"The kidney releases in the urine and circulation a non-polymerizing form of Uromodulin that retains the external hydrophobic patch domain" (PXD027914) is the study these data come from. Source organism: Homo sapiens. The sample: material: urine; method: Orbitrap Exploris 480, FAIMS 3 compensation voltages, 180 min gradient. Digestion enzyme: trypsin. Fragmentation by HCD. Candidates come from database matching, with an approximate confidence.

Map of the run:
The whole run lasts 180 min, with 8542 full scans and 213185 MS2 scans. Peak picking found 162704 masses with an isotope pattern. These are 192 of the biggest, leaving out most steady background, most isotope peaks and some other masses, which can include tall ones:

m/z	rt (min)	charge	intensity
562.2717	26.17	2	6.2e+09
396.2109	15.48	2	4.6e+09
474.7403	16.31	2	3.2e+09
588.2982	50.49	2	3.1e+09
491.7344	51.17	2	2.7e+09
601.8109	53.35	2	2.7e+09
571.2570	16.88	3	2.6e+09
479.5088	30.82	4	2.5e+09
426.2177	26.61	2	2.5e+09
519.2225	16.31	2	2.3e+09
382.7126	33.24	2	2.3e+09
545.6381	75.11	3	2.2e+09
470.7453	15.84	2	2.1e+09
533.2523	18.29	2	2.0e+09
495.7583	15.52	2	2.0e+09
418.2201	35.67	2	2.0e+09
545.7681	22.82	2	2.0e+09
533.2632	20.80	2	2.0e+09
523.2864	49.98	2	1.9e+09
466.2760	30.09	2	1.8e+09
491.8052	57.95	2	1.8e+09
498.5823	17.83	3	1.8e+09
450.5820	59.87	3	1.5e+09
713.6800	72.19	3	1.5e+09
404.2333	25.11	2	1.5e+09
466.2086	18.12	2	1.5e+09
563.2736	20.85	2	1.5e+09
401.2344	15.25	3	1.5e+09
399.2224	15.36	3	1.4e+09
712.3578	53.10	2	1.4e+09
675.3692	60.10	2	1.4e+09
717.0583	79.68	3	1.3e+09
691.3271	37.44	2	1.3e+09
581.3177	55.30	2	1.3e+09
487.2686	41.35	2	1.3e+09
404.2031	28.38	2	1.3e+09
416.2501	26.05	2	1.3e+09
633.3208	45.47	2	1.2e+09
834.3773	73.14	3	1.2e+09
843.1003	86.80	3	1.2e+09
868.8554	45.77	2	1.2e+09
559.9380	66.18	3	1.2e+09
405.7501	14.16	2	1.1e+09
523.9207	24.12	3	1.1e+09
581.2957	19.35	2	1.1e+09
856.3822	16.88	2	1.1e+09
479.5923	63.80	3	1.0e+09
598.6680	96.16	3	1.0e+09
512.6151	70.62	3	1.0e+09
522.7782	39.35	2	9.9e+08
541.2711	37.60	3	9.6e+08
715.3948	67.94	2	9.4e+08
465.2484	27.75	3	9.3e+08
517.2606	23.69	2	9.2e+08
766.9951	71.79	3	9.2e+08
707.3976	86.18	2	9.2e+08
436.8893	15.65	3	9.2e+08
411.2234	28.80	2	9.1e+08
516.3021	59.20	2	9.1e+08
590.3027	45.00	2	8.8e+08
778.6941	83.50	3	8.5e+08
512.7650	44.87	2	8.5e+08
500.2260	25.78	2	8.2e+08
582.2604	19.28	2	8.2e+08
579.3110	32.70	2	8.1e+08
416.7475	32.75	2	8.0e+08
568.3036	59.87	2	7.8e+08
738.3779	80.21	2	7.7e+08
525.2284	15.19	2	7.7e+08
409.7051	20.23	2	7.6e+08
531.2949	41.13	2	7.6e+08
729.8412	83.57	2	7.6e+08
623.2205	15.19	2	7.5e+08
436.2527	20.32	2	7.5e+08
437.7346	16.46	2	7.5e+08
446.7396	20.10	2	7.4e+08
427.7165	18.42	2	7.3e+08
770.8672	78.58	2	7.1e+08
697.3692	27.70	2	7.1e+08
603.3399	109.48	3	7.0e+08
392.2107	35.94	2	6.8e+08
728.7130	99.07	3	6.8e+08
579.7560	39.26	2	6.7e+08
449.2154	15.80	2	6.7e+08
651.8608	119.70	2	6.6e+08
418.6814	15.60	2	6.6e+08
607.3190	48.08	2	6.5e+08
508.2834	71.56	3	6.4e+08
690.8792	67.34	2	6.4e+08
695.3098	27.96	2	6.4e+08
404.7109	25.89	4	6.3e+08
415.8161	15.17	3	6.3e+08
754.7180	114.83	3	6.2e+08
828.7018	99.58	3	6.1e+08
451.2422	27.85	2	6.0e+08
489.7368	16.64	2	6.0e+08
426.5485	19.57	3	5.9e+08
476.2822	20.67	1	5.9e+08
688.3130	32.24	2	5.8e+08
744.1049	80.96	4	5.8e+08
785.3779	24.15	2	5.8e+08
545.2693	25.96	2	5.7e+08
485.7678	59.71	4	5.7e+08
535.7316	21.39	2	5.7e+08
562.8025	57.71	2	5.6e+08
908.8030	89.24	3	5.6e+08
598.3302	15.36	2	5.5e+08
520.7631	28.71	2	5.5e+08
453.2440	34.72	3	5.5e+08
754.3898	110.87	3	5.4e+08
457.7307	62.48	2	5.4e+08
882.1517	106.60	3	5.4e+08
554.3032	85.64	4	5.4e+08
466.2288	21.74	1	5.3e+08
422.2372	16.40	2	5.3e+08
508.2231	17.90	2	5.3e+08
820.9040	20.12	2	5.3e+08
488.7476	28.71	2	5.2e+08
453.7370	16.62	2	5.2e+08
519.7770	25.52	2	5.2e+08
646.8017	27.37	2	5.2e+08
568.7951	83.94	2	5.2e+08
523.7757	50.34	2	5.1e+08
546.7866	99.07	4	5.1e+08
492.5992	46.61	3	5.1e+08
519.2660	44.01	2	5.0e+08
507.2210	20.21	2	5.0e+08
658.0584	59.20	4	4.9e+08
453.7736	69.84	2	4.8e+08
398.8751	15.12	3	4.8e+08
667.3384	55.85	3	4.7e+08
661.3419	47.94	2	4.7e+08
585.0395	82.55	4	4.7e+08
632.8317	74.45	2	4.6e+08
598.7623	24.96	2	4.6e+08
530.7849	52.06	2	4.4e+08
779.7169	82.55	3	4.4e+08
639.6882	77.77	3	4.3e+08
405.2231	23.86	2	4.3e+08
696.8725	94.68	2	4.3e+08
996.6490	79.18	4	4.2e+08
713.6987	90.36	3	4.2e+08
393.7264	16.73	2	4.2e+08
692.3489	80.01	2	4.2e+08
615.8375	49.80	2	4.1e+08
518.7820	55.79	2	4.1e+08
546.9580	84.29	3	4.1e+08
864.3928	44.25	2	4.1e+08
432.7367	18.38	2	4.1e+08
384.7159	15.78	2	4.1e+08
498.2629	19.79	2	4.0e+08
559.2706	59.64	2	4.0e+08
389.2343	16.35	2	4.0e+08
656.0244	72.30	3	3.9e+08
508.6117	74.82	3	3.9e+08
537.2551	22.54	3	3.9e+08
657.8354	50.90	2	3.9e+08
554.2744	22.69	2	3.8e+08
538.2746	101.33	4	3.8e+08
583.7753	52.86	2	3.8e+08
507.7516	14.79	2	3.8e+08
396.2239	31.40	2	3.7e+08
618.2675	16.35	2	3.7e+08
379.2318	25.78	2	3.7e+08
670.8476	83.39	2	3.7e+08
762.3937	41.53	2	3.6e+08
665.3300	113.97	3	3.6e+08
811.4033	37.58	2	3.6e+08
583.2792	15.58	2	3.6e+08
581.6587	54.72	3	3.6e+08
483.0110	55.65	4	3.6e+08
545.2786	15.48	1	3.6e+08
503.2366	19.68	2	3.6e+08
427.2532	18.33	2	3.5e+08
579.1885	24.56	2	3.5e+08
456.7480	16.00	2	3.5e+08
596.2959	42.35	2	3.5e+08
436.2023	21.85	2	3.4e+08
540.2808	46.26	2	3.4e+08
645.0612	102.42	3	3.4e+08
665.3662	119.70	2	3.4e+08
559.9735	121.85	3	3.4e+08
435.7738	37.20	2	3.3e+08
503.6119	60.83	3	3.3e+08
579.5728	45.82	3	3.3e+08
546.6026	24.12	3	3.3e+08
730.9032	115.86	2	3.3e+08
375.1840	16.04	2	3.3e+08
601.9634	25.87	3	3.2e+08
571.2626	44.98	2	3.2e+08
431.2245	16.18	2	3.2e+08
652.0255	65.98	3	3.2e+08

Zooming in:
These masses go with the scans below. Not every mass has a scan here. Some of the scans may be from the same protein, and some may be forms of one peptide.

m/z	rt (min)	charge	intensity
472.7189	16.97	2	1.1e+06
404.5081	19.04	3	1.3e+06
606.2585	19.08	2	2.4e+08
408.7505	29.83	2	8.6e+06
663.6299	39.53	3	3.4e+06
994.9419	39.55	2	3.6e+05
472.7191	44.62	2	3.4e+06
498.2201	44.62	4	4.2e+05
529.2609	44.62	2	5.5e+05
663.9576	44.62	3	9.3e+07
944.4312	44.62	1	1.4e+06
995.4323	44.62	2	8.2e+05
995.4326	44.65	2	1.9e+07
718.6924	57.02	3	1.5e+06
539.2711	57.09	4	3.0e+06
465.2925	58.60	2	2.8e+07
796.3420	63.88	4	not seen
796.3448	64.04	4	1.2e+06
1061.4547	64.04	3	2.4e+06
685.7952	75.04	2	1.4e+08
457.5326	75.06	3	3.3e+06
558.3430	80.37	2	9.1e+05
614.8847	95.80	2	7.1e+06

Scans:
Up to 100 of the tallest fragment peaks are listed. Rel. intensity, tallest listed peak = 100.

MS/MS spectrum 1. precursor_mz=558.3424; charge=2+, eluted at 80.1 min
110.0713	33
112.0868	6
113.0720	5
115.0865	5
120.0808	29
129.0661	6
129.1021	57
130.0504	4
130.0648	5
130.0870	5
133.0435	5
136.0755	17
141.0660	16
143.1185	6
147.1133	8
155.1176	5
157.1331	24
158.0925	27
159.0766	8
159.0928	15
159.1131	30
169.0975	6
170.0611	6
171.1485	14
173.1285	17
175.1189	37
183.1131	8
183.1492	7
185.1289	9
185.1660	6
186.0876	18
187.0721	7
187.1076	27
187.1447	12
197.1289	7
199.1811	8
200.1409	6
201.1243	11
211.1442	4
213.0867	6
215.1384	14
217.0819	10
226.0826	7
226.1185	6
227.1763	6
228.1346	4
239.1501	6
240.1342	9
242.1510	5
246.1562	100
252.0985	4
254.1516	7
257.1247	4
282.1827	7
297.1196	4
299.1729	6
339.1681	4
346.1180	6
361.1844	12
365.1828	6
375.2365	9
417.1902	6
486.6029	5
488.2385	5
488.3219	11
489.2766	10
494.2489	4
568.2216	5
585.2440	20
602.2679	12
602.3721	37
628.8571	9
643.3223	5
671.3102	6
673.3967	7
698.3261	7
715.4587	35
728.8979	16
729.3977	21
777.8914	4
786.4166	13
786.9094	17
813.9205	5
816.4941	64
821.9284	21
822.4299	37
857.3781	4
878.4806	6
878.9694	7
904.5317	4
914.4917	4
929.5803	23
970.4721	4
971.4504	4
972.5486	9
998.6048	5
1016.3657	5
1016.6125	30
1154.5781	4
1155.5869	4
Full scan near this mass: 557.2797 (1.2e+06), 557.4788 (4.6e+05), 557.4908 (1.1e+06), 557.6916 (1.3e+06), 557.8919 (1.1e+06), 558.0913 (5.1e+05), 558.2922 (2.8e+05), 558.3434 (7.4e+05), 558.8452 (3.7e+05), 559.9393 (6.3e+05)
Interpreted peaks:
* 175.1189 = y1
* 375.2365 = y3
* 488.3219 = y4
* 602.3721 = y5
* 715.4587 = y6
* 816.4941 = y7
* 929.5803 = y8
* 1016.6125 = y9
* 187.1076 = b2
* 158.0925 = y1-17
* 998.6048 = y9-18
* 169.0975 = b2-18
* 282.1827 = b3-18
* 159.1131 = a2
* 112.0868 = R-17 immonium
Ranked matches: {"VSLTLNLVTR": "very strong, 99%"}
Source protein: Polymeric immunoglobulin receptor (PIGR, P01833)

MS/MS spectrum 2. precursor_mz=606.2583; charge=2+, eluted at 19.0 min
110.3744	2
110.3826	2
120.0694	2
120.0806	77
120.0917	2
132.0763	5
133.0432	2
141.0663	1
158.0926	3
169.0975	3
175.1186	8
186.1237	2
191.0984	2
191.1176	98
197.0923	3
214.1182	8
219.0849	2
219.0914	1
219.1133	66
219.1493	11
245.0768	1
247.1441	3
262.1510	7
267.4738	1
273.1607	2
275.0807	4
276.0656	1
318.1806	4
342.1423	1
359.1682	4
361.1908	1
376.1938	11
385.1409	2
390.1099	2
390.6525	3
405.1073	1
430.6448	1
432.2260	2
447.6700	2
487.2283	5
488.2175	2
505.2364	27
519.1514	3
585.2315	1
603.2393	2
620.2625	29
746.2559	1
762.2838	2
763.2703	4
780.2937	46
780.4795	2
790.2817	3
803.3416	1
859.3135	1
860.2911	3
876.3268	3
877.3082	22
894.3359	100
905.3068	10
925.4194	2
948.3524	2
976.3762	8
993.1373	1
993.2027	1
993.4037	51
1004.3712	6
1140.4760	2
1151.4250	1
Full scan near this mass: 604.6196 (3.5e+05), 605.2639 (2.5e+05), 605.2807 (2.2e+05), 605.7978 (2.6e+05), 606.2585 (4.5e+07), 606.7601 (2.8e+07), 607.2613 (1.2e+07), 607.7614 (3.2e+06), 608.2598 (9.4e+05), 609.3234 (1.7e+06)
Interpreted peaks:
* 175.1186 = y1
* 262.1510 = y2
* 376.1938 = y3
* 505.2364 = y4
* 620.2625 = y5
* 780.2937 = y6
* 390.6525 = y6^2+
* 894.3359 = y7
* 447.6700 = y7^2+
* 993.4037 = y8
* 1140.4760 = y9
* 219.1133 = b2
* 318.1806 = b3
* 432.2260 = b4
* 158.0926 = y1-17
* 359.1682 = y3-17
* 487.2283 = y4-18
* 603.2393 = y5-17
* 762.2838 = y6-18
* 763.2703 = y6-17
* 876.3268 = y7-18
* 877.3082 = y7-17
* 976.3762 = y8-17
* 191.1176 = a2
* 186.1237 = int(VN-28)
* 214.1182 = int(VN)
* 219.1493 = int(FV-28)
* 245.0768 = int(DE)
* 247.1441 = int(FV)
* 275.0807 = int(NC[Carbamidomethyl])
* 276.0656 = int(C[Carbamidomethyl]D)
* 390.1099 = int(NC[Carbamidomethyl]D)
* 405.1073 = int(C[Carbamidomethyl]DE)
* 519.1514 = int(NC[Carbamidomethyl]DE)
* 120.0806 = F immonium
* 133.0432 = C(cam) immonium
Ranked matches: {"AFVNC[Carbamidomethyl]DENSR": "very strong, 99%"}
Source protein: Polymeric immunoglobulin receptor (PIGR, P01833)

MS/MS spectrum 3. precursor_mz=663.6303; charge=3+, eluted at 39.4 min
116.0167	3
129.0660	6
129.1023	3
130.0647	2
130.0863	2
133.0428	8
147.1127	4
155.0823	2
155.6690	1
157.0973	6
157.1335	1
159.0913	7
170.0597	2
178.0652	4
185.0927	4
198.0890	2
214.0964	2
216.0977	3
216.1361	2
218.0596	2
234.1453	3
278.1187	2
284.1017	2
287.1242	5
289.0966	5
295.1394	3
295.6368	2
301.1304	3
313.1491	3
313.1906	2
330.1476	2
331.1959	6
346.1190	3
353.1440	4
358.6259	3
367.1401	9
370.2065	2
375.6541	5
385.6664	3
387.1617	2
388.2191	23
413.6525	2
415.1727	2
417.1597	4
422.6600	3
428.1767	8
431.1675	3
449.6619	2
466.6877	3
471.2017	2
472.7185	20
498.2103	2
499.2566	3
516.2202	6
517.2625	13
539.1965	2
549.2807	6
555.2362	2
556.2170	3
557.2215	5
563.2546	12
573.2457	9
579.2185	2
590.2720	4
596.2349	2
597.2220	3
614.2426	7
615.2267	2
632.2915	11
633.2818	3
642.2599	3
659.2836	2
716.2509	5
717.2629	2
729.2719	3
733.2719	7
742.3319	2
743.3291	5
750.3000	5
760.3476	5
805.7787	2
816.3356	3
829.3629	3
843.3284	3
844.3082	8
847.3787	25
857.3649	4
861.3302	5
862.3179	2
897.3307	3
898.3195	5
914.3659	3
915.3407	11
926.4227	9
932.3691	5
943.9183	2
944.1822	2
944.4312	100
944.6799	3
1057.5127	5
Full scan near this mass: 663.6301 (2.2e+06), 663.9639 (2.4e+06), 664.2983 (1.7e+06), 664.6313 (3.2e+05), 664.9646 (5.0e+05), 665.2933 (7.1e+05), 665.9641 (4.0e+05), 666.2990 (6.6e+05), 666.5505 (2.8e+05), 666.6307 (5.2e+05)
Interpreted peaks:
* 147.1127 = y1
* 234.1453 = y2
* 331.1959 = y3
* 388.2191 = y4
* 517.2625 = y5
* 632.2915 = y6
* 760.3476 = y7
* 847.3787 = y8
* 944.4312 = y9
* 472.7185 = y9^2+
* 1057.5127 = y10
* 301.1304 = b2
* 415.1727 = b3
* 516.2202 = b4
* 573.2457 = b5
* 733.2719 = b6
* 861.3302 = b7
* 932.3691 = b8
* 129.1023 = y1-18
* 130.0863 = y1-17
* 216.1361 = y2-18
* 313.1906 = y3-18
* 157.0973 = y3-18^2+
* 370.2065 = y4-18
* 499.2566 = y5-18
* 742.3319 = y7-18
* 829.3629 = y8-18
* 926.4227 = y9-18
* 284.1017 = b2-17
* 498.2103 = b4-18
* 555.2362 = b5-18
* 556.2170 = b5-17
* 716.2509 = b6-17
* 843.3284 = b7-18
* 844.3082 = b7-17
* 914.3659 = b8-18
* 915.3407 = b8-17
* 155.0823 = int(GP)
* 185.0927 = int(PS)
* 198.0890 = int(NT-18)
* 216.0977 = int(NT)
* 218.0596 = int(GC[Carbamidomethyl])
* 289.0966 = int(C[Carbamidomethyl]Q)
* 295.1394 = int(PSQ-18)
* 313.1491 = int(PSQ)
* 346.1190 = int(GC[Carbamidomethyl]Q)
* 387.1617 = int(NNTG)
* 428.1767 = int(PSQD)
* 557.2215 = int(PSQDE)
* 614.2426 = int(PSQDEG)
* 133.0428 = C(cam) immonium
* 159.0913 = W immonium
Ranked matches: {"WNNTGC[Carbamidomethyl]QALPSQDEGPSK": "very strong, 99%"}
Source protein: Polymeric immunoglobulin receptor (PIGR, P01833)

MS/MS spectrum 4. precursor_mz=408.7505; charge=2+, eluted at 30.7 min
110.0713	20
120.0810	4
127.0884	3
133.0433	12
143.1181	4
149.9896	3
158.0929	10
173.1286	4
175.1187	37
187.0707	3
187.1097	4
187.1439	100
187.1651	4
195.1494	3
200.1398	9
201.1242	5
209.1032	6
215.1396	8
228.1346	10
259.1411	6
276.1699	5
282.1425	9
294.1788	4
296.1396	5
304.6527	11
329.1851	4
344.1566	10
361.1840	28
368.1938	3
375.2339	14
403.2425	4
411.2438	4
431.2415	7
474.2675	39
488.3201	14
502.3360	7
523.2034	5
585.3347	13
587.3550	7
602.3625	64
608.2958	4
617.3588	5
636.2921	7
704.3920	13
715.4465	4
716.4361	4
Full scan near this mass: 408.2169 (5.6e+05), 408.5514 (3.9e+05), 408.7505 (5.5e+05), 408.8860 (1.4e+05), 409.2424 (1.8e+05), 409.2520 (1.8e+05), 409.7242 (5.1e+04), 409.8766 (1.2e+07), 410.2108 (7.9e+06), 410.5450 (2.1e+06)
Compared with scan 1, the neutral mass is about 299.18 Da lighter. Shared peaks include scan 1's y1, y3, y4, y5 and y6.
Interpreted peaks:
* 175.1187 = y1
* 276.1699 = y2
* 375.2339 = y3
* 488.3201 = y4
* 602.3625 = y5
* 715.4465 = y6
* 215.1396 = b2
* 329.1851 = b3
* 158.0929 = y1-17
* 259.1411 = y2-17
* 585.3347 = y5-17
* 187.1439 = a2
* 173.1286 = int(VT-28)
* 200.1398 = int(LN-28)
* 201.1242 = int(VT)
* 228.1346 = int(LN)
Ranked matches: {"TLNLVTR": "very strong, 99%"}
Source protein: Polymeric immunoglobulin receptor (PIGR, P01833)

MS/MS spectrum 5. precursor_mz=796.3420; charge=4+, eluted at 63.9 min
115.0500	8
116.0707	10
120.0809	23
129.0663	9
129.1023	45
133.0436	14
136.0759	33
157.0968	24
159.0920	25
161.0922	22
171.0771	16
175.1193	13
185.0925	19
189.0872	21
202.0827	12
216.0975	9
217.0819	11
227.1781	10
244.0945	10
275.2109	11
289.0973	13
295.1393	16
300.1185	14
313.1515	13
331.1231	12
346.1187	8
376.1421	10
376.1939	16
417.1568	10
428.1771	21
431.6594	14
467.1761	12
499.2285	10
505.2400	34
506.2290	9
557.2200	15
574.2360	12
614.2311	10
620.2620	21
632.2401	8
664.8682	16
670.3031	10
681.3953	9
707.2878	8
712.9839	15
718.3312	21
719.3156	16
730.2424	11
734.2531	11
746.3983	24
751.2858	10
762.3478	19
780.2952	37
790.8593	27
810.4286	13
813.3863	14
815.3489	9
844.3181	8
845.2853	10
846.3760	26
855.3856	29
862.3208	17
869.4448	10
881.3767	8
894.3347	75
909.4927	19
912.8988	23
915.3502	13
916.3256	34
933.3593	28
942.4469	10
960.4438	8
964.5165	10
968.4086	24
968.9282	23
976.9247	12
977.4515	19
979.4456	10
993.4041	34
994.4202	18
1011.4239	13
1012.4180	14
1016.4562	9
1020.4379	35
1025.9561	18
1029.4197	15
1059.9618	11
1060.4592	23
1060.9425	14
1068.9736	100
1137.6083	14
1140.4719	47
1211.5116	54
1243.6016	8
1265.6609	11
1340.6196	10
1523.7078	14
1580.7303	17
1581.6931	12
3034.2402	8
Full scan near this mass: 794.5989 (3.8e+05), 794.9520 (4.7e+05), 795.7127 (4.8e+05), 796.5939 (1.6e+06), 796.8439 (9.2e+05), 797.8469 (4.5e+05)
Relative to scan 2, the neutral mass is about 1970.84 Da heavier. Recurring here: that scan's y1, y3, y4, y5, y6, y7, y8 and y9.
Interpreted peaks:
* 175.1193 = y1
* 376.1939 = y3
* 505.2400 = y4
* 620.2620 = y5
* 780.2952 = y6
* 894.3347 = y7
* 993.4041 = y8
* 1140.4719 = y9
* 1211.5116 = y10
* 670.3031 = y11^2+
* 1523.7078 = y13
* 762.3478 = y13^2+
* 1580.7303 = y14
* 790.8593 = y14^2+
* 855.3856 = y15^2+
* 912.8988 = y16^2+
* 976.9247 = y17^2+
* 1020.4379 = y18^2+
* 1068.9736 = y19^2+
* 712.9839 = y19^3+
* 574.2360 = b5
* 734.2531 = b6
* 862.3208 = b7
* 933.3593 = b8
* 846.3760 = y15-18^2+
* 968.4086 = y17-17^2+
* 1011.4239 = y18-18^2+
* 1059.9618 = y19-18^2+
* 1060.4592 = y19-17^2+
* 844.3181 = b7-18
* 845.2853 = b7-17
* 915.3502 = b8-18
* 916.3256 = b8-17
* 1029.4197 = b9-17
* 157.0968 = int(PS-28)
* 185.0925 = int(PS)
* 202.0827 = int(NS)
* 216.0975 = int(NT)
* 244.0945 = int(QD)
* 289.0973 = int(C[Carbamidomethyl]Q)
* 295.1393 = int(PSQ-18)
* 313.1515 = int(PSQ)
* 331.1231 = int(N[Deamidated]NT)
* 346.1187 = int(GC[Carbamidomethyl]Q)
* 417.1568 = int(GC[Carbamidomethyl]QA)
* 428.1771 = int(PSQD)
* 557.2200 = int(PSQDE)
* 120.0809 = F immonium
* 133.0436 = C(cam) immonium
* 159.0920 = W immonium
Ranked matches: {"WN[Deamidated]NTGC[Carbamidomethyl]QALPSQDEGPSKAFVNC[Carbamidomethyl]DENSR": "weak, 60%", "WNN[Deamidated]TGC[Carbamidomethyl]QALPSQDEGPSKAFVNC[Carbamidomethyl]DENSR": "very weak, 35%"}
Localization is not certain.
Source protein: Polymeric immunoglobulin receptor (PIGR, P01833)

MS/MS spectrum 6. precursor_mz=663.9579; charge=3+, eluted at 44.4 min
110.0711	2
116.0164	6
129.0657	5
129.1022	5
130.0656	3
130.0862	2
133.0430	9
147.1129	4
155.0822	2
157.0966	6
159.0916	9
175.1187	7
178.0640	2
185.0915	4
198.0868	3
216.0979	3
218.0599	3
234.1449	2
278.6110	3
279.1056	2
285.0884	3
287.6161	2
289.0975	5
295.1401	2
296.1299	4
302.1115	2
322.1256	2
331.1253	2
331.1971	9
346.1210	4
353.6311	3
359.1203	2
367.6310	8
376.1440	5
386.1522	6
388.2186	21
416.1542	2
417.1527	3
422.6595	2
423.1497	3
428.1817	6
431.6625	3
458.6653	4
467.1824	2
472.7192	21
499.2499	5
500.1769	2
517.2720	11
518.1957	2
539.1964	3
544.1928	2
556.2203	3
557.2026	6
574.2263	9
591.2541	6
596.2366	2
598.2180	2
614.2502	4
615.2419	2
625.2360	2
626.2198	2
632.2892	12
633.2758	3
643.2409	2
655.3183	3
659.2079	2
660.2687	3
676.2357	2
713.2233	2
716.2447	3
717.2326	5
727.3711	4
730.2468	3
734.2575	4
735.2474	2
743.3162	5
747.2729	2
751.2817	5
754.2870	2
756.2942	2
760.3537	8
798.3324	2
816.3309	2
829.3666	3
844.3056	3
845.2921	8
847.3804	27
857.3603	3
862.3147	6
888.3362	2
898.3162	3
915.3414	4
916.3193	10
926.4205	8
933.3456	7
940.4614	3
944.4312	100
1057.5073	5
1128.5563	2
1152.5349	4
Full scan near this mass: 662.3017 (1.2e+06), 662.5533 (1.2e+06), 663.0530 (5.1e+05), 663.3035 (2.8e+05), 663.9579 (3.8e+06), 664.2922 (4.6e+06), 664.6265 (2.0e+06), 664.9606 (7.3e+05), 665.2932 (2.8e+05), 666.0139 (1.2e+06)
Against scan 3, this peptide measures about 0.98 Da heavier. The peaks in common include that scan's y3, y4, y6, y7, y8, y9, y9^2+ and y10. Moved by the same mass: that scan's b2 to 302.1115, b3 to 416.1542, b5 to 574.2263, b6 to 734.2575, b7 to 862.3147.
Interpreted peaks:
* 147.1129 = y1
* 234.1449 = y2
* 331.1971 = y3
* 388.2186 = y4
* 632.2892 = y6
* 760.3537 = y7
* 847.3804 = y8
* 944.4312 = y9
* 472.7192 = y9^2+
* 1057.5073 = y10
* 1128.5563 = y11
* 302.1115 = b2
* 416.1542 = b3
* 574.2263 = b5
* 734.2575 = b6
* 862.3147 = b7
* 933.3456 = b8
* 129.1022 = y1-18
* 130.0862 = y1-17
* 157.0966 = y3-18^2+
* 499.2499 = y5-18
* 743.3162 = y7-17
* 829.3666 = y8-18
* 926.4205 = y9-18
* 285.0884 = b2-17
* 500.1769 = b4-17
* 556.2203 = b5-18
* 557.2026 = b5-17
* 716.2447 = b6-18
* 717.2326 = b6-17
* 844.3056 = b7-18
* 845.2921 = b7-17
* 915.3414 = b8-18
* 916.3193 = b8-17
* 155.0822 = int(GP)
* 185.0915 = int(PS)
* 198.0868 = int(NT-18)
* 216.0979 = int(NT)
* 218.0599 = int(GC[Carbamidomethyl])
* 289.0975 = int(C[Carbamidomethyl]Q)
* 331.1253 = int(N[Deamidated]NT)
* 417.1527 = int(GC[Carbamidomethyl]QA)
* 133.0430 = C(cam) immonium
* 159.0916 = W immonium
Ranked matches: {"WN[Deamidated]NTGC[Carbamidomethyl]QALPSQDEGPSK": "strong, 95%"}
Source protein: Polymeric immunoglobulin receptor (PIGR, P01833)

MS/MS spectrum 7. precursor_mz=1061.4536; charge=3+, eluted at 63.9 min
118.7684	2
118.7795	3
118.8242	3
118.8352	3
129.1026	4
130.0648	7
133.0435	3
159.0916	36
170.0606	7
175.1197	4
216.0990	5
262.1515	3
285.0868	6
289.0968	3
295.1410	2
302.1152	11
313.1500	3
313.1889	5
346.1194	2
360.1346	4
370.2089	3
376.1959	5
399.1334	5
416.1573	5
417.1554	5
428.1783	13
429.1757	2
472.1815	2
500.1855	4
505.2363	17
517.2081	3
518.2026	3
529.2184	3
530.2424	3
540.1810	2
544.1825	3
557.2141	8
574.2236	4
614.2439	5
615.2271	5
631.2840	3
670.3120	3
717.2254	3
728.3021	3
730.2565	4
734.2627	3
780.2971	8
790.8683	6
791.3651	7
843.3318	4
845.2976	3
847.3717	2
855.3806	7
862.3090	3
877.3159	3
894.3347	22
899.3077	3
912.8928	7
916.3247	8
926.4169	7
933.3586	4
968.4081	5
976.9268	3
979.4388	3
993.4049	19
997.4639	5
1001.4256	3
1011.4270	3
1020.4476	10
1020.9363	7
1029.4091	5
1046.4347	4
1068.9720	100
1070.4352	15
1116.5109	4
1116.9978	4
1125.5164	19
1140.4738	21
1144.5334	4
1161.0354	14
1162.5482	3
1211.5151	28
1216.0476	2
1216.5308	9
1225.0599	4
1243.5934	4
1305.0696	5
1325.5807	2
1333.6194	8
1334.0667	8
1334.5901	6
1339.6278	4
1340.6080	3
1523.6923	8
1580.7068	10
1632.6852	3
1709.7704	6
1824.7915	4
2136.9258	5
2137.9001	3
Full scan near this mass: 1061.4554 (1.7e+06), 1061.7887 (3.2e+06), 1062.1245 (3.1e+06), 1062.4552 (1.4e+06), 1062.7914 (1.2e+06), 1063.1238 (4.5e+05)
Relative to scan 6, the neutral mass is about 1192.49 Da heavier. Shared peaks include that scan's b2, b3, b5, b6, b7 and b8. Moved by the same mass: that scan's y1 to 1339.6278 (y11 here), y3 to 1523.6923 (y13 here), y4 to 1580.7068 (y14 here), y6 to 1824.7915 (y16 here), y9 to 2136.9258 (y19 here).
Interpreted peaks:
* 175.1197 = y1
* 262.1515 = y2
* 376.1959 = y3
* 505.2363 = y4
* 780.2971 = y6
* 894.3347 = y7
* 993.4049 = y8
* 1140.4738 = y9
* 1211.5151 = y10
* 1339.6278 = y11
* 670.3120 = y11^2+
* 1523.6923 = y13
* 1580.7068 = y14
* 790.8683 = y14^2+
* 1709.7704 = y15
* 855.3806 = y15^2+
* 1824.7915 = y16
* 912.8928 = y16^2+
* 976.9268 = y17^2+
* 1020.4476 = y18^2+
* 2136.9258 = y19
* 1068.9720 = y19^2+
* 1125.5164 = y20^2+
* 1161.0354 = y21^2+
* 1225.0599 = y22^2+
* 1305.0696 = y23^2+
* 302.1152 = b2
* 416.1573 = b3
* 517.2081 = b4
* 574.2236 = b5
* 734.2627 = b6
* 862.3090 = b7
* 933.3586 = b8
* 1046.4347 = b9
* 877.3159 = y7-17
* 968.4081 = y17-17^2+
* 1011.4270 = y18-18^2+
* 1116.5109 = y20-18^2+
* 1116.9978 = y20-17^2+
* 1216.0476 = y22-18^2+
* 1216.5308 = y22-17^2+
* 285.0868 = b2-17
* 399.1334 = b3-17
* 500.1855 = b4-17
* 717.2254 = b6-17
* 845.2976 = b7-17
* 916.3247 = b8-17
* 1029.4091 = b9-17
* 216.0990 = int(NT)
* 289.0968 = int(C[Carbamidomethyl]Q)
* 295.1410 = int(PSQ-18)
* 313.1500 = int(PSQ)
* 313.1889 = int(QAL)
* 346.1194 = int(GC[Carbamidomethyl]Q)
* 360.1346 = int(C[Carbamidomethyl]QA)
* 370.2089 = int(GPSK)
* 417.1554 = int(GC[Carbamidomethyl]QA)
* 428.1783 = int(PSQD)
* 614.2439 = int(PSQDEG)
* 133.0435 = C(cam) immonium
* 159.0916 = W immonium
* 791.3651 = y14^2+ isotope
Ranked matches: {"WN[Deamidated]NTGC[Carbamidomethyl]QALPSQDEGPSKAFVNC[Carbamidomethyl]DENSR": "very strong, 98%"}
Source protein: Polymeric immunoglobulin receptor (PIGR, P01833)

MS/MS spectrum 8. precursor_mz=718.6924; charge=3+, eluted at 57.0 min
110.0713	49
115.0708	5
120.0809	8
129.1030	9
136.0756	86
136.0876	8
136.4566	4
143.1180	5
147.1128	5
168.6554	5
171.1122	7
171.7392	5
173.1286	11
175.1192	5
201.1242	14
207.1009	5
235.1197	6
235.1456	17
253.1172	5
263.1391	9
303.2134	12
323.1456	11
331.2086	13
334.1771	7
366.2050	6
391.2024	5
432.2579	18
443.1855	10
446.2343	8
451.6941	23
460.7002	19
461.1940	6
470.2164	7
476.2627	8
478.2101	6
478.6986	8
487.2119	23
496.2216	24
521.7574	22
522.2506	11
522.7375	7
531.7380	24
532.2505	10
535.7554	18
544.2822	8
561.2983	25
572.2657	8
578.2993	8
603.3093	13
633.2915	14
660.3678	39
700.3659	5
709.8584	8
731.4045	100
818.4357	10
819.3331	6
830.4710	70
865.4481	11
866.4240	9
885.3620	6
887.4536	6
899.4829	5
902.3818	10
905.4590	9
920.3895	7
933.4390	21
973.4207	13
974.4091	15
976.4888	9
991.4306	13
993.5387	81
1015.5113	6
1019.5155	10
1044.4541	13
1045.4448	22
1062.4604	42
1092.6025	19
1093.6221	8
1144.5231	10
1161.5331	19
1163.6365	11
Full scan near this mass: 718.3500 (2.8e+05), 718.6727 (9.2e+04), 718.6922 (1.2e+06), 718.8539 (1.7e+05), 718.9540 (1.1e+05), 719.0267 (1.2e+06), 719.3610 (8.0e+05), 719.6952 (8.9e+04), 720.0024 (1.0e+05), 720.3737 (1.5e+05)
Interpreted peaks:
* 147.1128 = y1
* 303.2134 = y2
* 432.2579 = y3
* 561.2983 = y4
* 660.3678 = y5
* 731.4045 = y6
* 366.2050 = y6^2+
* 830.4710 = y7
* 993.5387 = y8
* 1092.6025 = y9
* 1163.6365 = y10
* 323.1456 = b3
* 470.2164 = b4
* 819.3331 = b7
* 920.3895 = b8
* 460.7002 = b8^2+
* 991.4306 = b9
* 496.2216 = b9^2+
* 1062.4604 = b10
* 531.7380 = b10^2+
* 1161.5331 = b11
* 129.1030 = y1-18
* 976.4888 = y17-17^2+
* 902.3818 = b8-18
* 451.6941 = b8-18^2+
* 973.4207 = b9-18
* 974.4091 = b9-17
* 487.2119 = b9-18^2+
* 1044.4541 = b10-18
* 1045.4448 = b10-17
* 522.7375 = b10-18^2+
* 1144.5231 = b11-17
* 572.2657 = b11-18^2+
* 143.1180 = int(AV-28)
* 171.1122 = int(AV)
* 235.1456 = int(VY-28)
* 263.1391 = int(VY)
* 334.1771 = int(AVY)
* 110.0713 = H immonium
* 120.0809 = F immonium
* 136.0756 = Y immonium
Ranked matches: {"QGHFYGETAAVYVAVEERK": "very strong, 99%"}
Source protein: Polymeric immunoglobulin receptor (PIGR, P01833)

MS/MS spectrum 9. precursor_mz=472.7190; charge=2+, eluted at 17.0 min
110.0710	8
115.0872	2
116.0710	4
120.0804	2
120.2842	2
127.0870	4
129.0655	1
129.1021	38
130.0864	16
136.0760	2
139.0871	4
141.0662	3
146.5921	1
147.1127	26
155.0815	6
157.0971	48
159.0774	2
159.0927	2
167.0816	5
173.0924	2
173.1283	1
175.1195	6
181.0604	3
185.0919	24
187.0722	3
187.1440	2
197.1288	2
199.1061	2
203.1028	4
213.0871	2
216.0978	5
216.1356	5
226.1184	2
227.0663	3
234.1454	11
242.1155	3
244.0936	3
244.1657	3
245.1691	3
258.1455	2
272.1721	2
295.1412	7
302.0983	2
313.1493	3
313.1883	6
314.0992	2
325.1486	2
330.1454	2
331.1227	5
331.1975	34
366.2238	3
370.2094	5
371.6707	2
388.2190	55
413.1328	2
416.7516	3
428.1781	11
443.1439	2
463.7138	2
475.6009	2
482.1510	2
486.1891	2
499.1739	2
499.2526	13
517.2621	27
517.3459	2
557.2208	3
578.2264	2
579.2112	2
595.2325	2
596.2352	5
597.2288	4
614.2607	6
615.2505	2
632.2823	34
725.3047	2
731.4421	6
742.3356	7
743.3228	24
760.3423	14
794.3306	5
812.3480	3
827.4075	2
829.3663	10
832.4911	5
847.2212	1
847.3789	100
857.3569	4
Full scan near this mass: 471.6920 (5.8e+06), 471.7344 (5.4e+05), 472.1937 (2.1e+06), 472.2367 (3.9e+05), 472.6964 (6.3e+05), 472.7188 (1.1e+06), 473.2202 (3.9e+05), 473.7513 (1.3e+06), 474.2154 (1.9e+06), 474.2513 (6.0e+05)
Against scan 3, this peptide measures about 1044.45 Da lighter. Recurring here: scan 3's y1, y2, y3, y4, y5, y6, y7 and y8.
Interpreted peaks:
* 147.1127 = y1
* 234.1454 = y2
* 331.1975 = y3
* 388.2190 = y4
* 517.2621 = y5
* 632.2823 = y6
* 760.3423 = y7
* 847.3789 = y8
* 185.0919 = b2
* 313.1493 = b3
* 428.1781 = b4
* 557.2208 = b5
* 129.1021 = y1-18
* 130.0864 = y1-17
* 216.1356 = y2-18
* 313.1883 = y3-18
* 370.2094 = y4-18
* 499.2526 = y5-18
* 742.3356 = y7-18
* 743.3228 = y7-17
* 371.6707 = y7-18^2+
* 829.3663 = y8-18
* 167.0816 = b2-18
* 295.1412 = b3-18
* 596.2352 = b6-18
* 157.0971 = a2
* 463.7138 = parent-18^2+
* 127.0870 = int(GP-28)
* 155.0815 = int(GP)
* 159.0774 = int(EG-28)
* 187.0722 = int(EG)
* 216.0978 = int(SQ)
* 242.1155 = int(GPS)
* 244.0936 = int(QD)
* 302.0983 = int(DEG)
* 331.1227 = int(SQD)
Ranked matches: {"PSQDEGPSK": "very strong, 99%"}
Source protein: Polymeric immunoglobulin receptor (PIGR, P01833)

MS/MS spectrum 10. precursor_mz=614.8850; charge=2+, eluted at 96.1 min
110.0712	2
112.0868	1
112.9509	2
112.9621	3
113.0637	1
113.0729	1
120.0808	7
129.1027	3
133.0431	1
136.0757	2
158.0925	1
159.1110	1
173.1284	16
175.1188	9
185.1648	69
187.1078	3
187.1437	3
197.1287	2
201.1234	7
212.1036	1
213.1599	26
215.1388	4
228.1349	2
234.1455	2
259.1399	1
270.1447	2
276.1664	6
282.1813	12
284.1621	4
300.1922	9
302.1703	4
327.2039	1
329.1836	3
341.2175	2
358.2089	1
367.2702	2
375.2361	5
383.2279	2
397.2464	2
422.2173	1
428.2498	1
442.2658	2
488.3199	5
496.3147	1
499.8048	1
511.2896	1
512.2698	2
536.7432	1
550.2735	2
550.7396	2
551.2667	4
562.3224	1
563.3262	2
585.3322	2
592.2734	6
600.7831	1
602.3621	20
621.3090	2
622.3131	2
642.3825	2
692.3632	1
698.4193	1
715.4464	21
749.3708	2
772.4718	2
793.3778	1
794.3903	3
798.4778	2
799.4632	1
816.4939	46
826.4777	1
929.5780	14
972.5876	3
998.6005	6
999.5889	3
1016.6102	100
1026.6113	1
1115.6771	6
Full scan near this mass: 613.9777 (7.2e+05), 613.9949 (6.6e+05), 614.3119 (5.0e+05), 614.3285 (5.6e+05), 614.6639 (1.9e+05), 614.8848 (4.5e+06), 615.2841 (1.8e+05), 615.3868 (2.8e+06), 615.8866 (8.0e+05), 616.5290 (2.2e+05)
Against scan 1, this peptide measures about 113.09 Da heavier. Recurring here: that scan's y1, y3, y4, y5, y6, y7, y8 and y9. Shifted by that mass: that scan's b2 to 300.1922 (b3 here).
Interpreted peaks:
* 175.1188 = y1
* 276.1664 = y2
* 375.2361 = y3
* 488.3199 = y4
* 602.3621 = y5
* 715.4464 = y6
* 816.4939 = y7
* 929.5780 = y8
* 1016.6102 = y9
* 1115.6771 = y10
* 213.1599 = b2
* 300.1922 = b3
* 158.0925 = y1-17
* 259.1399 = y2-17
* 358.2089 = y3-17
* 585.3322 = y5-17
* 698.4193 = y6-17
* 798.4778 = y7-18
* 799.4632 = y7-17
* 998.6005 = y9-18
* 999.5889 = y9-17
* 499.8048 = y9-18^2+
* 282.1813 = b3-18
* 496.3147 = b5-18
* 185.1648 = a2
* 159.1110 = int(VS-28)
* 173.1284 = int(SL-28)
* 187.1078 = int(VS)
* 187.1437 = int(LT-28)
* 197.1287 = int(LT-18)
* 201.1234 = int(SL)
* 215.1388 = int(LT)
* 228.1349 = int(LN)
* 284.1621 = int(SLT-18)
* 302.1703 = int(SLT)
* 327.2039 = int(NLV)
* 329.1836 = int(TLN)
* 341.2175 = int(LNL)
* 428.2498 = int(NLVT)
* 442.2658 = int(LTLN)
* 112.0868 = R-17 immonium
Ranked matches: {"LVSLTLNLVTR": "very strong, 99%"}
Source protein: Polymeric immunoglobulin receptor (PIGR, P01833)

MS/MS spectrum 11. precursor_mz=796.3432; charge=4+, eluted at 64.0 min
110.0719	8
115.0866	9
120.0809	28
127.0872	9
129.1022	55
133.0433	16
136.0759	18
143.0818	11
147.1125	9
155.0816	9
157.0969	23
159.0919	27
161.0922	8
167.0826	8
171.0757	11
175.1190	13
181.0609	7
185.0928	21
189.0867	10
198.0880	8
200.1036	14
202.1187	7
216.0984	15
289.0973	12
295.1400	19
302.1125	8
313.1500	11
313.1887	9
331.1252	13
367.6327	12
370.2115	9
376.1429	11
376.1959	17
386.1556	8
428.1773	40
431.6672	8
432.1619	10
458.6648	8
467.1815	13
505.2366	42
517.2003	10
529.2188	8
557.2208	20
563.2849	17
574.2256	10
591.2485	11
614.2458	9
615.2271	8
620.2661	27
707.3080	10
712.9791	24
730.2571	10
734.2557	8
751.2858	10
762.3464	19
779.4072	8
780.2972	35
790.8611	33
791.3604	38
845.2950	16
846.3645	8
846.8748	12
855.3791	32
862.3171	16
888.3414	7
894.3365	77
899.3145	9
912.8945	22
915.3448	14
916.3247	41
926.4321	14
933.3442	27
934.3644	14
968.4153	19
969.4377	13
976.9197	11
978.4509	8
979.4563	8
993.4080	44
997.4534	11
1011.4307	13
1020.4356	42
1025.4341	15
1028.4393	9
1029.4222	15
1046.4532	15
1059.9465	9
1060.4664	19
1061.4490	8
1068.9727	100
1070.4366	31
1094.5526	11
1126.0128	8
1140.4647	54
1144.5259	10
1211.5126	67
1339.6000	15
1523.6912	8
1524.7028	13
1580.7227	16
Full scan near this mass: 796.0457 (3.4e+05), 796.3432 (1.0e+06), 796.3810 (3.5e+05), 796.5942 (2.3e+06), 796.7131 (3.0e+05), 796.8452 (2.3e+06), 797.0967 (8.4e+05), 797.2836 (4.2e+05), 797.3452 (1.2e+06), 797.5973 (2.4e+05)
Same neutral mass as scan 7, at another charge and at about the same time. Shared peaks include that scan's y13, y14, y14^2+, y15^2+, y16^2+, y17^2+, y18^2+ and y19^2+.
Interpreted peaks:
* 175.1190 = y1
* 376.1959 = y3
* 505.2366 = y4
* 620.2661 = y5
* 780.2972 = y6
* 894.3365 = y7
* 993.4080 = y8
* 1140.4647 = y9
* 1211.5126 = y10
* 1339.6000 = y11
* 1523.6912 = y13
* 762.3464 = y13^2+
* 1580.7227 = y14
* 790.8611 = y14^2+
* 855.3791 = y15^2+
* 912.8945 = y16^2+
* 976.9197 = y17^2+
* 1020.4356 = y18^2+
* 1068.9727 = y19^2+
* 712.9791 = y19^3+
* 302.1125 = b2
* 517.2003 = b4
* 574.2256 = b5
* 734.2557 = b6
* 862.3171 = b7
* 933.3442 = b8
* 1046.4532 = b9
* 846.3645 = y15-18^2+
* 846.8748 = y15-17^2+
* 968.4153 = y17-17^2+
* 1011.4307 = y18-18^2+
* 1059.9465 = y19-18^2+
* 1060.4664 = y19-17^2+
* 845.2950 = b7-17
* 915.3448 = b8-18
* 916.3247 = b8-17
* 1028.4393 = b9-18
* 1029.4222 = b9-17
* 1061.4490 = parent^3+
* 127.0872 = int(GP-28)
* 155.0816 = int(GP)
* 157.0969 = int(PS-28)
* 167.0826 = int(PS-18)
* 185.0928 = int(PS)
* 198.0880 = int(NT-18)
* 200.1036 = int(QA)
* 216.0984 = int(NT)
* 289.0973 = int(C[Carbamidomethyl]Q)
* 295.1400 = int(PSQ-18)
* 313.1500 = int(PSQ)
* 313.1887 = int(QAL)
* 331.1252 = int(N[Deamidated]NT)
* 370.2115 = int(GPSK)
* 428.1773 = int(PSQD)
* 557.2208 = int(PSQDE)
* 614.2458 = int(PSQDEG)
* 120.0809 = F immonium
* 133.0433 = C(cam) immonium
* 159.0919 = W immonium
* 791.3604 = y14^2+ isotope
* 1524.7028 = y13 isotope
Ranked matches: {"WN[Deamidated]NTGC[Carbamidomethyl]QALPSQDEGPSKAFVNC[Carbamidomethyl]DENSR": "strong, 90%", "WNN[Deamidated]TGC[Carbamidomethyl]QALPSQDEGPSKAFVNC[Carbamidomethyl]DENSR": "very weak, 5%"}
Localization is not certain.
Source protein: Polymeric immunoglobulin receptor (PIGR, P01833)

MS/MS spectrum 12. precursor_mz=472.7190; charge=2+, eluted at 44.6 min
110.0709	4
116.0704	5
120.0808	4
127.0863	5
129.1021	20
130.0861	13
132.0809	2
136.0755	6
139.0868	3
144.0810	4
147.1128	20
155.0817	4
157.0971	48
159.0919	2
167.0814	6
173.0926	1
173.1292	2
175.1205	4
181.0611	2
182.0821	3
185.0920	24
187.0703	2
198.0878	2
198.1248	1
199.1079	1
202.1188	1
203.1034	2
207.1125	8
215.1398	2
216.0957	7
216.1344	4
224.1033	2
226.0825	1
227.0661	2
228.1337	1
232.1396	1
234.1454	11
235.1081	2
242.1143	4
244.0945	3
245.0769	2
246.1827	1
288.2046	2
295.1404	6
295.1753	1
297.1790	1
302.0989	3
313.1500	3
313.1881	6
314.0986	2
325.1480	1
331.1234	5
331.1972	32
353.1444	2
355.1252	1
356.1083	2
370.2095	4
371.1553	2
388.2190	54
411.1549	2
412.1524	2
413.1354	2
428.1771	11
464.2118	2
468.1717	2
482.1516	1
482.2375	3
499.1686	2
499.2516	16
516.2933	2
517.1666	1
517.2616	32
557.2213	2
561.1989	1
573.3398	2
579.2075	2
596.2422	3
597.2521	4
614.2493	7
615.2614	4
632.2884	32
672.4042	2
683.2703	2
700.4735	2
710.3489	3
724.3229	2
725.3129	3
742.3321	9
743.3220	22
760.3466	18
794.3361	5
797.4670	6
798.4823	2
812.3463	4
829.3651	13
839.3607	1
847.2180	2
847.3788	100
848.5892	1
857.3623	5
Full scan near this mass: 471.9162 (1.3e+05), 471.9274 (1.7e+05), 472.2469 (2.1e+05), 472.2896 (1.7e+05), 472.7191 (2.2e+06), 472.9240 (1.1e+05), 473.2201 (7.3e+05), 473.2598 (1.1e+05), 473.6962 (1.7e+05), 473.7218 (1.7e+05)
Same precursor as scan 9, but 28 min later. The peaks in common include that scan's y1, y2, y3, y4, y5, y6, y7 and y8.
Interpreted peaks:
* 147.1128 = y1
* 234.1454 = y2
* 331.1972 = y3
* 388.2190 = y4
* 517.2616 = y5
* 632.2884 = y6
* 760.3466 = y7
* 847.3788 = y8
* 185.0920 = b2
* 313.1500 = b3
* 428.1771 = b4
* 557.2213 = b5
* 129.1021 = y1-18
* 130.0861 = y1-17
* 216.1344 = y2-18
* 313.1881 = y3-18
* 370.2095 = y4-18
* 499.2516 = y5-18
* 615.2614 = y6-17
* 742.3321 = y7-18
* 743.3220 = y7-17
* 829.3651 = y8-18
* 167.0814 = b2-18
* 295.1404 = b3-18
* 411.1549 = b4-17
* 157.0971 = a2
* 127.0863 = int(GP-28)
* 155.0817 = int(GP)
* 187.0703 = int(EG)
* 198.0878 = int(SQ-18)
* 216.0957 = int(SQ)
* 224.1033 = int(GPS-18)
* 227.0661 = int(DE-18)
* 242.1143 = int(GPS)
* 244.0945 = int(QD)
* 245.0769 = int(DE)
* 302.0989 = int(DEG)
* 331.1234 = int(SQD)
* 371.1553 = int(EGPS)
Ranked matches: {"PSQDEGPSK": "very strong, 99%"}
Source protein: Polymeric immunoglobulin receptor (PIGR, P01833)

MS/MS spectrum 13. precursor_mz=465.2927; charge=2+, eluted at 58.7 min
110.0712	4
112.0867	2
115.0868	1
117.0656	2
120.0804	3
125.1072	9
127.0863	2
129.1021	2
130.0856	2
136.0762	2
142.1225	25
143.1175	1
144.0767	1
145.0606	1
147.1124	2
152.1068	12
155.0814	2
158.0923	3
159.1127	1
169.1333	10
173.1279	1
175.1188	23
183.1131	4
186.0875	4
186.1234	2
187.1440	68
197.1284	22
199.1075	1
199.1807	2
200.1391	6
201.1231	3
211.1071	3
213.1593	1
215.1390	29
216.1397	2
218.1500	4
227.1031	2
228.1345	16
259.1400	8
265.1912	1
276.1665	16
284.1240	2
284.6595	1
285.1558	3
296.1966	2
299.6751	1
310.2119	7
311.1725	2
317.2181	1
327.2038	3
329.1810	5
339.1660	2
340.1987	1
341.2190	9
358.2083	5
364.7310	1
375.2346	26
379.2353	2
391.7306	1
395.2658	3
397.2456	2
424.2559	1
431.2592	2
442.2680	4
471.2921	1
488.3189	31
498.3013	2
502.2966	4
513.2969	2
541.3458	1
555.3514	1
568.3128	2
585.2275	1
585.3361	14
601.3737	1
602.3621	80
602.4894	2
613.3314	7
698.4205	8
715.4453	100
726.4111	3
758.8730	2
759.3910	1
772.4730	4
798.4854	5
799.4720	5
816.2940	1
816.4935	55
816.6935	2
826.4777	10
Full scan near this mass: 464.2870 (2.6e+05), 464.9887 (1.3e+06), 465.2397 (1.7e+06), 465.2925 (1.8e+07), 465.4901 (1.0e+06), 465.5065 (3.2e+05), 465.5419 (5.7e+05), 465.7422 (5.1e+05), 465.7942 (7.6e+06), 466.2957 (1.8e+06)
Relative to scan 4, this peptide measures about 113.08 Da heavier. Recurring here: scan 4's y1, y2, y3, y4, y5 and y6. Moved by the same mass: scan 4's b3 to 442.2680 (b4 here).
Interpreted peaks:
* 175.1188 = y1
* 276.1665 = y2
* 375.2346 = y3
* 488.3189 = y4
* 602.3621 = y5
* 715.4453 = y6
* 816.4935 = y7
* 215.1390 = b2
* 442.2680 = b4
* 555.3514 = b5
* 158.0923 = y1-17
* 259.1400 = y2-17
* 358.2083 = y3-17
* 471.2921 = y4-17
* 585.3361 = y5-17
* 698.4205 = y6-17
* 798.4854 = y7-18
* 799.4720 = y7-17
* 197.1284 = b2-18
* 310.2119 = b3-18
* 424.2559 = b4-18
* 187.1440 = a2
* 173.1279 = int(VT-28)
* 183.1131 = int(VT-18)
* 200.1391 = int(LN-28)
* 201.1231 = int(VT)
* 213.1593 = int(LV)
* 228.1345 = int(LN)
* 311.1725 = int(TLN-18)
* 327.2038 = int(NLV)
* 329.1810 = int(TLN)
* 341.2190 = int(LNL)
* 112.0867 = R-17 immonium
* 216.1397 = b2 isotope
Ranked matches: {"LTLNLVTR": "very strong, 99%"}
Source protein: Polymeric immunoglobulin receptor (PIGR, P01833)

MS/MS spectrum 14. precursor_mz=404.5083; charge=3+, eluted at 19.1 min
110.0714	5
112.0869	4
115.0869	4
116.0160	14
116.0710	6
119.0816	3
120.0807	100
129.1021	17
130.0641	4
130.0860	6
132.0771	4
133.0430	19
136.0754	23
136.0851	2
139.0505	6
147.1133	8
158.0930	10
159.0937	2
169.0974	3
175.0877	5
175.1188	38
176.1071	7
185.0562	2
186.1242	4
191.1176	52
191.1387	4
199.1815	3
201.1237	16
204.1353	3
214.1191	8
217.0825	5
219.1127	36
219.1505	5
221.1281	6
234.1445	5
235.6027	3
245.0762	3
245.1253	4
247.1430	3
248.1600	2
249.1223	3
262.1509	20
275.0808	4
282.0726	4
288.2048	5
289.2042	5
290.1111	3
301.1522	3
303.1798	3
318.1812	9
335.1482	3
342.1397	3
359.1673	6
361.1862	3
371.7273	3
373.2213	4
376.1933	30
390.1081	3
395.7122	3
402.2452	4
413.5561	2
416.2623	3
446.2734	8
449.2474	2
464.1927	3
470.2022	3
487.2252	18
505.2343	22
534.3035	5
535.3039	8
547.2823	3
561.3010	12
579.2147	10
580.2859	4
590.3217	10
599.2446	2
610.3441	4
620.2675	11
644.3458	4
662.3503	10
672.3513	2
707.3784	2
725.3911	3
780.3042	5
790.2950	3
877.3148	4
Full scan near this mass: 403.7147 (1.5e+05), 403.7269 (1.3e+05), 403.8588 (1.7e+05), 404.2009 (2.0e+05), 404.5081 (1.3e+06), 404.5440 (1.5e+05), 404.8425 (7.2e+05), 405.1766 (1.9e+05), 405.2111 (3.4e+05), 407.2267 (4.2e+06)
Same neutral mass as scan 2, at another charge and at about the same time. Shared peaks include scan 2's b2, b3, y1, y2, y3, y4 and y5.
Interpreted peaks:
* 175.1188 = y1
* 262.1509 = y2
* 376.1933 = y3
* 505.2343 = y4
* 620.2675 = y5
* 219.1127 = b2
* 318.1812 = b3
* 158.0930 = y1-17
* 245.1253 = y2-17
* 359.1673 = y3-17
* 487.2252 = y4-18
* 877.3148 = y7-17
* 191.1176 = a2
* 186.1242 = int(VN-28)
* 214.1191 = int(VN)
* 217.0825 = int(DE-28)
* 219.1505 = int(FV-28)
* 245.0762 = int(DE)
* 247.1430 = int(FV)
* 275.0808 = int(NC[Carbamidomethyl])
* 361.1862 = int(FVN)
* 390.1081 = int(NC[Carbamidomethyl]D)
* 112.0869 = R-17 immonium
* 120.0807 = F immonium
* 133.0430 = C(cam) immonium
Ranked matches: {"AFVNC[Carbamidomethyl]DENSR": "very strong, 99%"}
Source protein: Polymeric immunoglobulin receptor (PIGR, P01833)

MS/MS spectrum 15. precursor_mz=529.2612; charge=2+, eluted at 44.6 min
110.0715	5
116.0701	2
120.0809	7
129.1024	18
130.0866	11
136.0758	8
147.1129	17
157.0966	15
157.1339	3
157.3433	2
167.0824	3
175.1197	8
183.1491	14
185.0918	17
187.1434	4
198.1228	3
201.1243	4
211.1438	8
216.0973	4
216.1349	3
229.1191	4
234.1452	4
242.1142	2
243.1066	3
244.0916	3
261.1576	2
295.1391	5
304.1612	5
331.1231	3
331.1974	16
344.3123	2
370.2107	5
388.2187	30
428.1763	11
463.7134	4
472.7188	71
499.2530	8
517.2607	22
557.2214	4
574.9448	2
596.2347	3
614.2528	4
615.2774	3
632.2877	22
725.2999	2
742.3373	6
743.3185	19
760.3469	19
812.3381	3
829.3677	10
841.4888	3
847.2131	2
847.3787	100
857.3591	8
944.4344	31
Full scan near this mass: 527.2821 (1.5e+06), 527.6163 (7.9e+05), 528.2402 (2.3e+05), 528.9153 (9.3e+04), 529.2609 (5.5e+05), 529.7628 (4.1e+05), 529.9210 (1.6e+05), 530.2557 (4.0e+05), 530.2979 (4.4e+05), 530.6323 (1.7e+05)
Against scan 9, the neutral mass is about 113.08 Da heavier. Shared peaks include scan 9's y1, y2, y3, y4, y5, y6, y7 and y8.
Interpreted peaks:
* 147.1129 = y1
* 234.1452 = y2
* 331.1974 = y3
* 388.2187 = y4
* 517.2607 = y5
* 632.2877 = y6
* 760.3469 = y7
* 847.3787 = y8
* 944.4344 = y9
* 472.7188 = y9^2+
* 211.1438 = b2
* 129.1024 = y1-18
* 130.0866 = y1-17
* 216.1349 = y2-18
* 370.2107 = y4-18
* 499.2530 = y5-18
* 742.3373 = y7-18
* 743.3185 = y7-17
* 829.3677 = y8-18
* 463.7134 = y9-18^2+
* 183.1491 = a2
* 157.0966 = int(PS-28)
* 167.0824 = int(PS-18)
* 185.0918 = int(PS)
* 216.0973 = int(SQ)
* 242.1142 = int(GPS)
* 244.0916 = int(QD)
* 331.1231 = int(SQD)
* 428.1763 = int(PSQD)
* 557.2214 = int(PSQDE)
Ranked matches: {"LPSQDEGPSK": "very strong, 99%"}
Source protein: Polymeric immunoglobulin receptor (PIGR, P01833)

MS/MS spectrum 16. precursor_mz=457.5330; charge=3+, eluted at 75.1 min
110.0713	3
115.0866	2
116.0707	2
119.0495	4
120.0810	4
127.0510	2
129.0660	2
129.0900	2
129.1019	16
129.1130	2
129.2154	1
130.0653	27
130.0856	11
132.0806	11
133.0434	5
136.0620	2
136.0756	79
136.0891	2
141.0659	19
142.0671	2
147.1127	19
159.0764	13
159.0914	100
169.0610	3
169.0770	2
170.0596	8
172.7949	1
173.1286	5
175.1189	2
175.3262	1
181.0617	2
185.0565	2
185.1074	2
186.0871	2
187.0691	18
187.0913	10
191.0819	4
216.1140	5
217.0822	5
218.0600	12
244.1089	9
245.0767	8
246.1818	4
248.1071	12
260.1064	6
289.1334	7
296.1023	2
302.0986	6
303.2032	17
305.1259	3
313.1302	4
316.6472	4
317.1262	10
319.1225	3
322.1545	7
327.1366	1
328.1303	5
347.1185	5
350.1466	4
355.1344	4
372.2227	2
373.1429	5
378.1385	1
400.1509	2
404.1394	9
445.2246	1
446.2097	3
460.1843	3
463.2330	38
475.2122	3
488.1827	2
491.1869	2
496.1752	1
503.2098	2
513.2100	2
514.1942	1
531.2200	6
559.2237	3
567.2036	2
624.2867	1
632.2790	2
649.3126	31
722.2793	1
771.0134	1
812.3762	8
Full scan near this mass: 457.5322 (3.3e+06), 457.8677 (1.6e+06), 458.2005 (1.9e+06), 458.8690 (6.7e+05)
Interpreted peaks:
* 147.1127 = y1
* 246.1818 = y2
* 303.2032 = y3
* 463.2330 = y4
* 649.3126 = y5
* 812.3762 = y6
* 187.0691 = b2
* 722.2793 = b6
* 129.1019 = y1-18
* 130.0856 = y1-17
* 445.2246 = y4-18
* 446.2097 = y4-17
* 316.6472 = y5-17^2+
* 169.0610 = b2-18
* 159.0764 = a2
* 216.1140 = int(GW-28)
* 217.0822 = int(DE-28)
* 218.0600 = int(C[Carbamidomethyl]G)
* 244.1089 = int(GW)
* 245.0767 = int(DE)
* 302.0986 = int(DEG)
* 317.1262 = int(C[Carbamidomethyl]GV)
* 319.1225 = int(WC[Carbamidomethyl]-28)
* 347.1185 = int(WC[Carbamidomethyl])
* 404.1394 = int(WC[Carbamidomethyl]G)
* 503.2098 = int(WC[Carbamidomethyl]GV)
* 567.2036 = int(YWC[Carbamidomethyl]G)
* 133.0434 = C(cam) immonium
* 136.0756 = Y immonium
* 159.0914 = W immonium
Ranked matches: {"ADEGWYWC[Carbamidomethyl]GVK": "very strong, 99%"}
Source protein: Polymeric immunoglobulin receptor (PIGR, P01833)

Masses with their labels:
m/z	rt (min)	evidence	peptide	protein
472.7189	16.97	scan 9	PSQDEGPSK	PIGR
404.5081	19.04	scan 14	AFVNC[Carbamidomethyl]DENSR	PIGR
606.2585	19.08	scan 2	AFVNC[Carbamidomethyl]DENSR	PIGR
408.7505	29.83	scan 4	TLNLVTR	PIGR
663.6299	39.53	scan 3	WNNTGC[Carbamidomethyl]QALPSQDEGPSK	PIGR
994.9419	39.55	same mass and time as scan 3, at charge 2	WNNTGC[Carbamidomethyl]QALPSQDEGPSK	PIGR
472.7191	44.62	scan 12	PSQDEGPSK	PIGR
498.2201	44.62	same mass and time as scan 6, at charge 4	WN[Deamidated]NTGC[Carbamidomethyl]QALPSQDEGPSK	PIGR
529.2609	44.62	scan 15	LPSQDEGPSK	PIGR
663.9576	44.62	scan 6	WN[Deamidated]NTGC[Carbamidomethyl]QALPSQDEGPSK	PIGR
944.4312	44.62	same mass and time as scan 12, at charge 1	PSQDEGPSK	PIGR
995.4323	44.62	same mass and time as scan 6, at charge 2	WN[Deamidated]NTGC[Carbamidomethyl]QALPSQDEGPSK	PIGR
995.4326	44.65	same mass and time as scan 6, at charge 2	WN[Deamidated]NTGC[Carbamidomethyl]QALPSQDEGPSK	PIGR
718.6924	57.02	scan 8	QGHFYGETAAVYVAVEERK	PIGR
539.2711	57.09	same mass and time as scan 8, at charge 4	QGHFYGETAAVYVAVEERK	PIGR
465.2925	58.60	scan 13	LTLNLVTR	PIGR
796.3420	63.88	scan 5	WN[Deamidated]NTGC[Carbamidomethyl]QALPSQDEGPSKAFVNC[Carbamidomethyl]DENSR (site uncertain)	PIGR
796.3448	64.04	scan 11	WN[Deamidated]NTGC[Carbamidomethyl]QALPSQDEGPSKAFVNC[Carbamidomethyl]DENSR (site uncertain)	PIGR
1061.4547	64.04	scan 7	WN[Deamidated]NTGC[Carbamidomethyl]QALPSQDEGPSKAFVNC[Carbamidomethyl]DENSR	PIGR
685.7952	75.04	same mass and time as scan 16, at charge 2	ADEGWYWC[Carbamidomethyl]GVK	PIGR
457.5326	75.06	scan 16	ADEGWYWC[Carbamidomethyl]GVK	PIGR
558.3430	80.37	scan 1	VSLTLNLVTR	PIGR
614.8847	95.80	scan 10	LVSLTLNLVTR	PIGR

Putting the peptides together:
- Scans 1, 2, 3, 4, 5, 6, 7, 8, 9, 10, 11, 12, 13, 14, 15 and 16: 11 peptides of Polymeric immunoglobulin receptor (PIGR, P01833). These scans cover residues 498-566 of its 764 residues.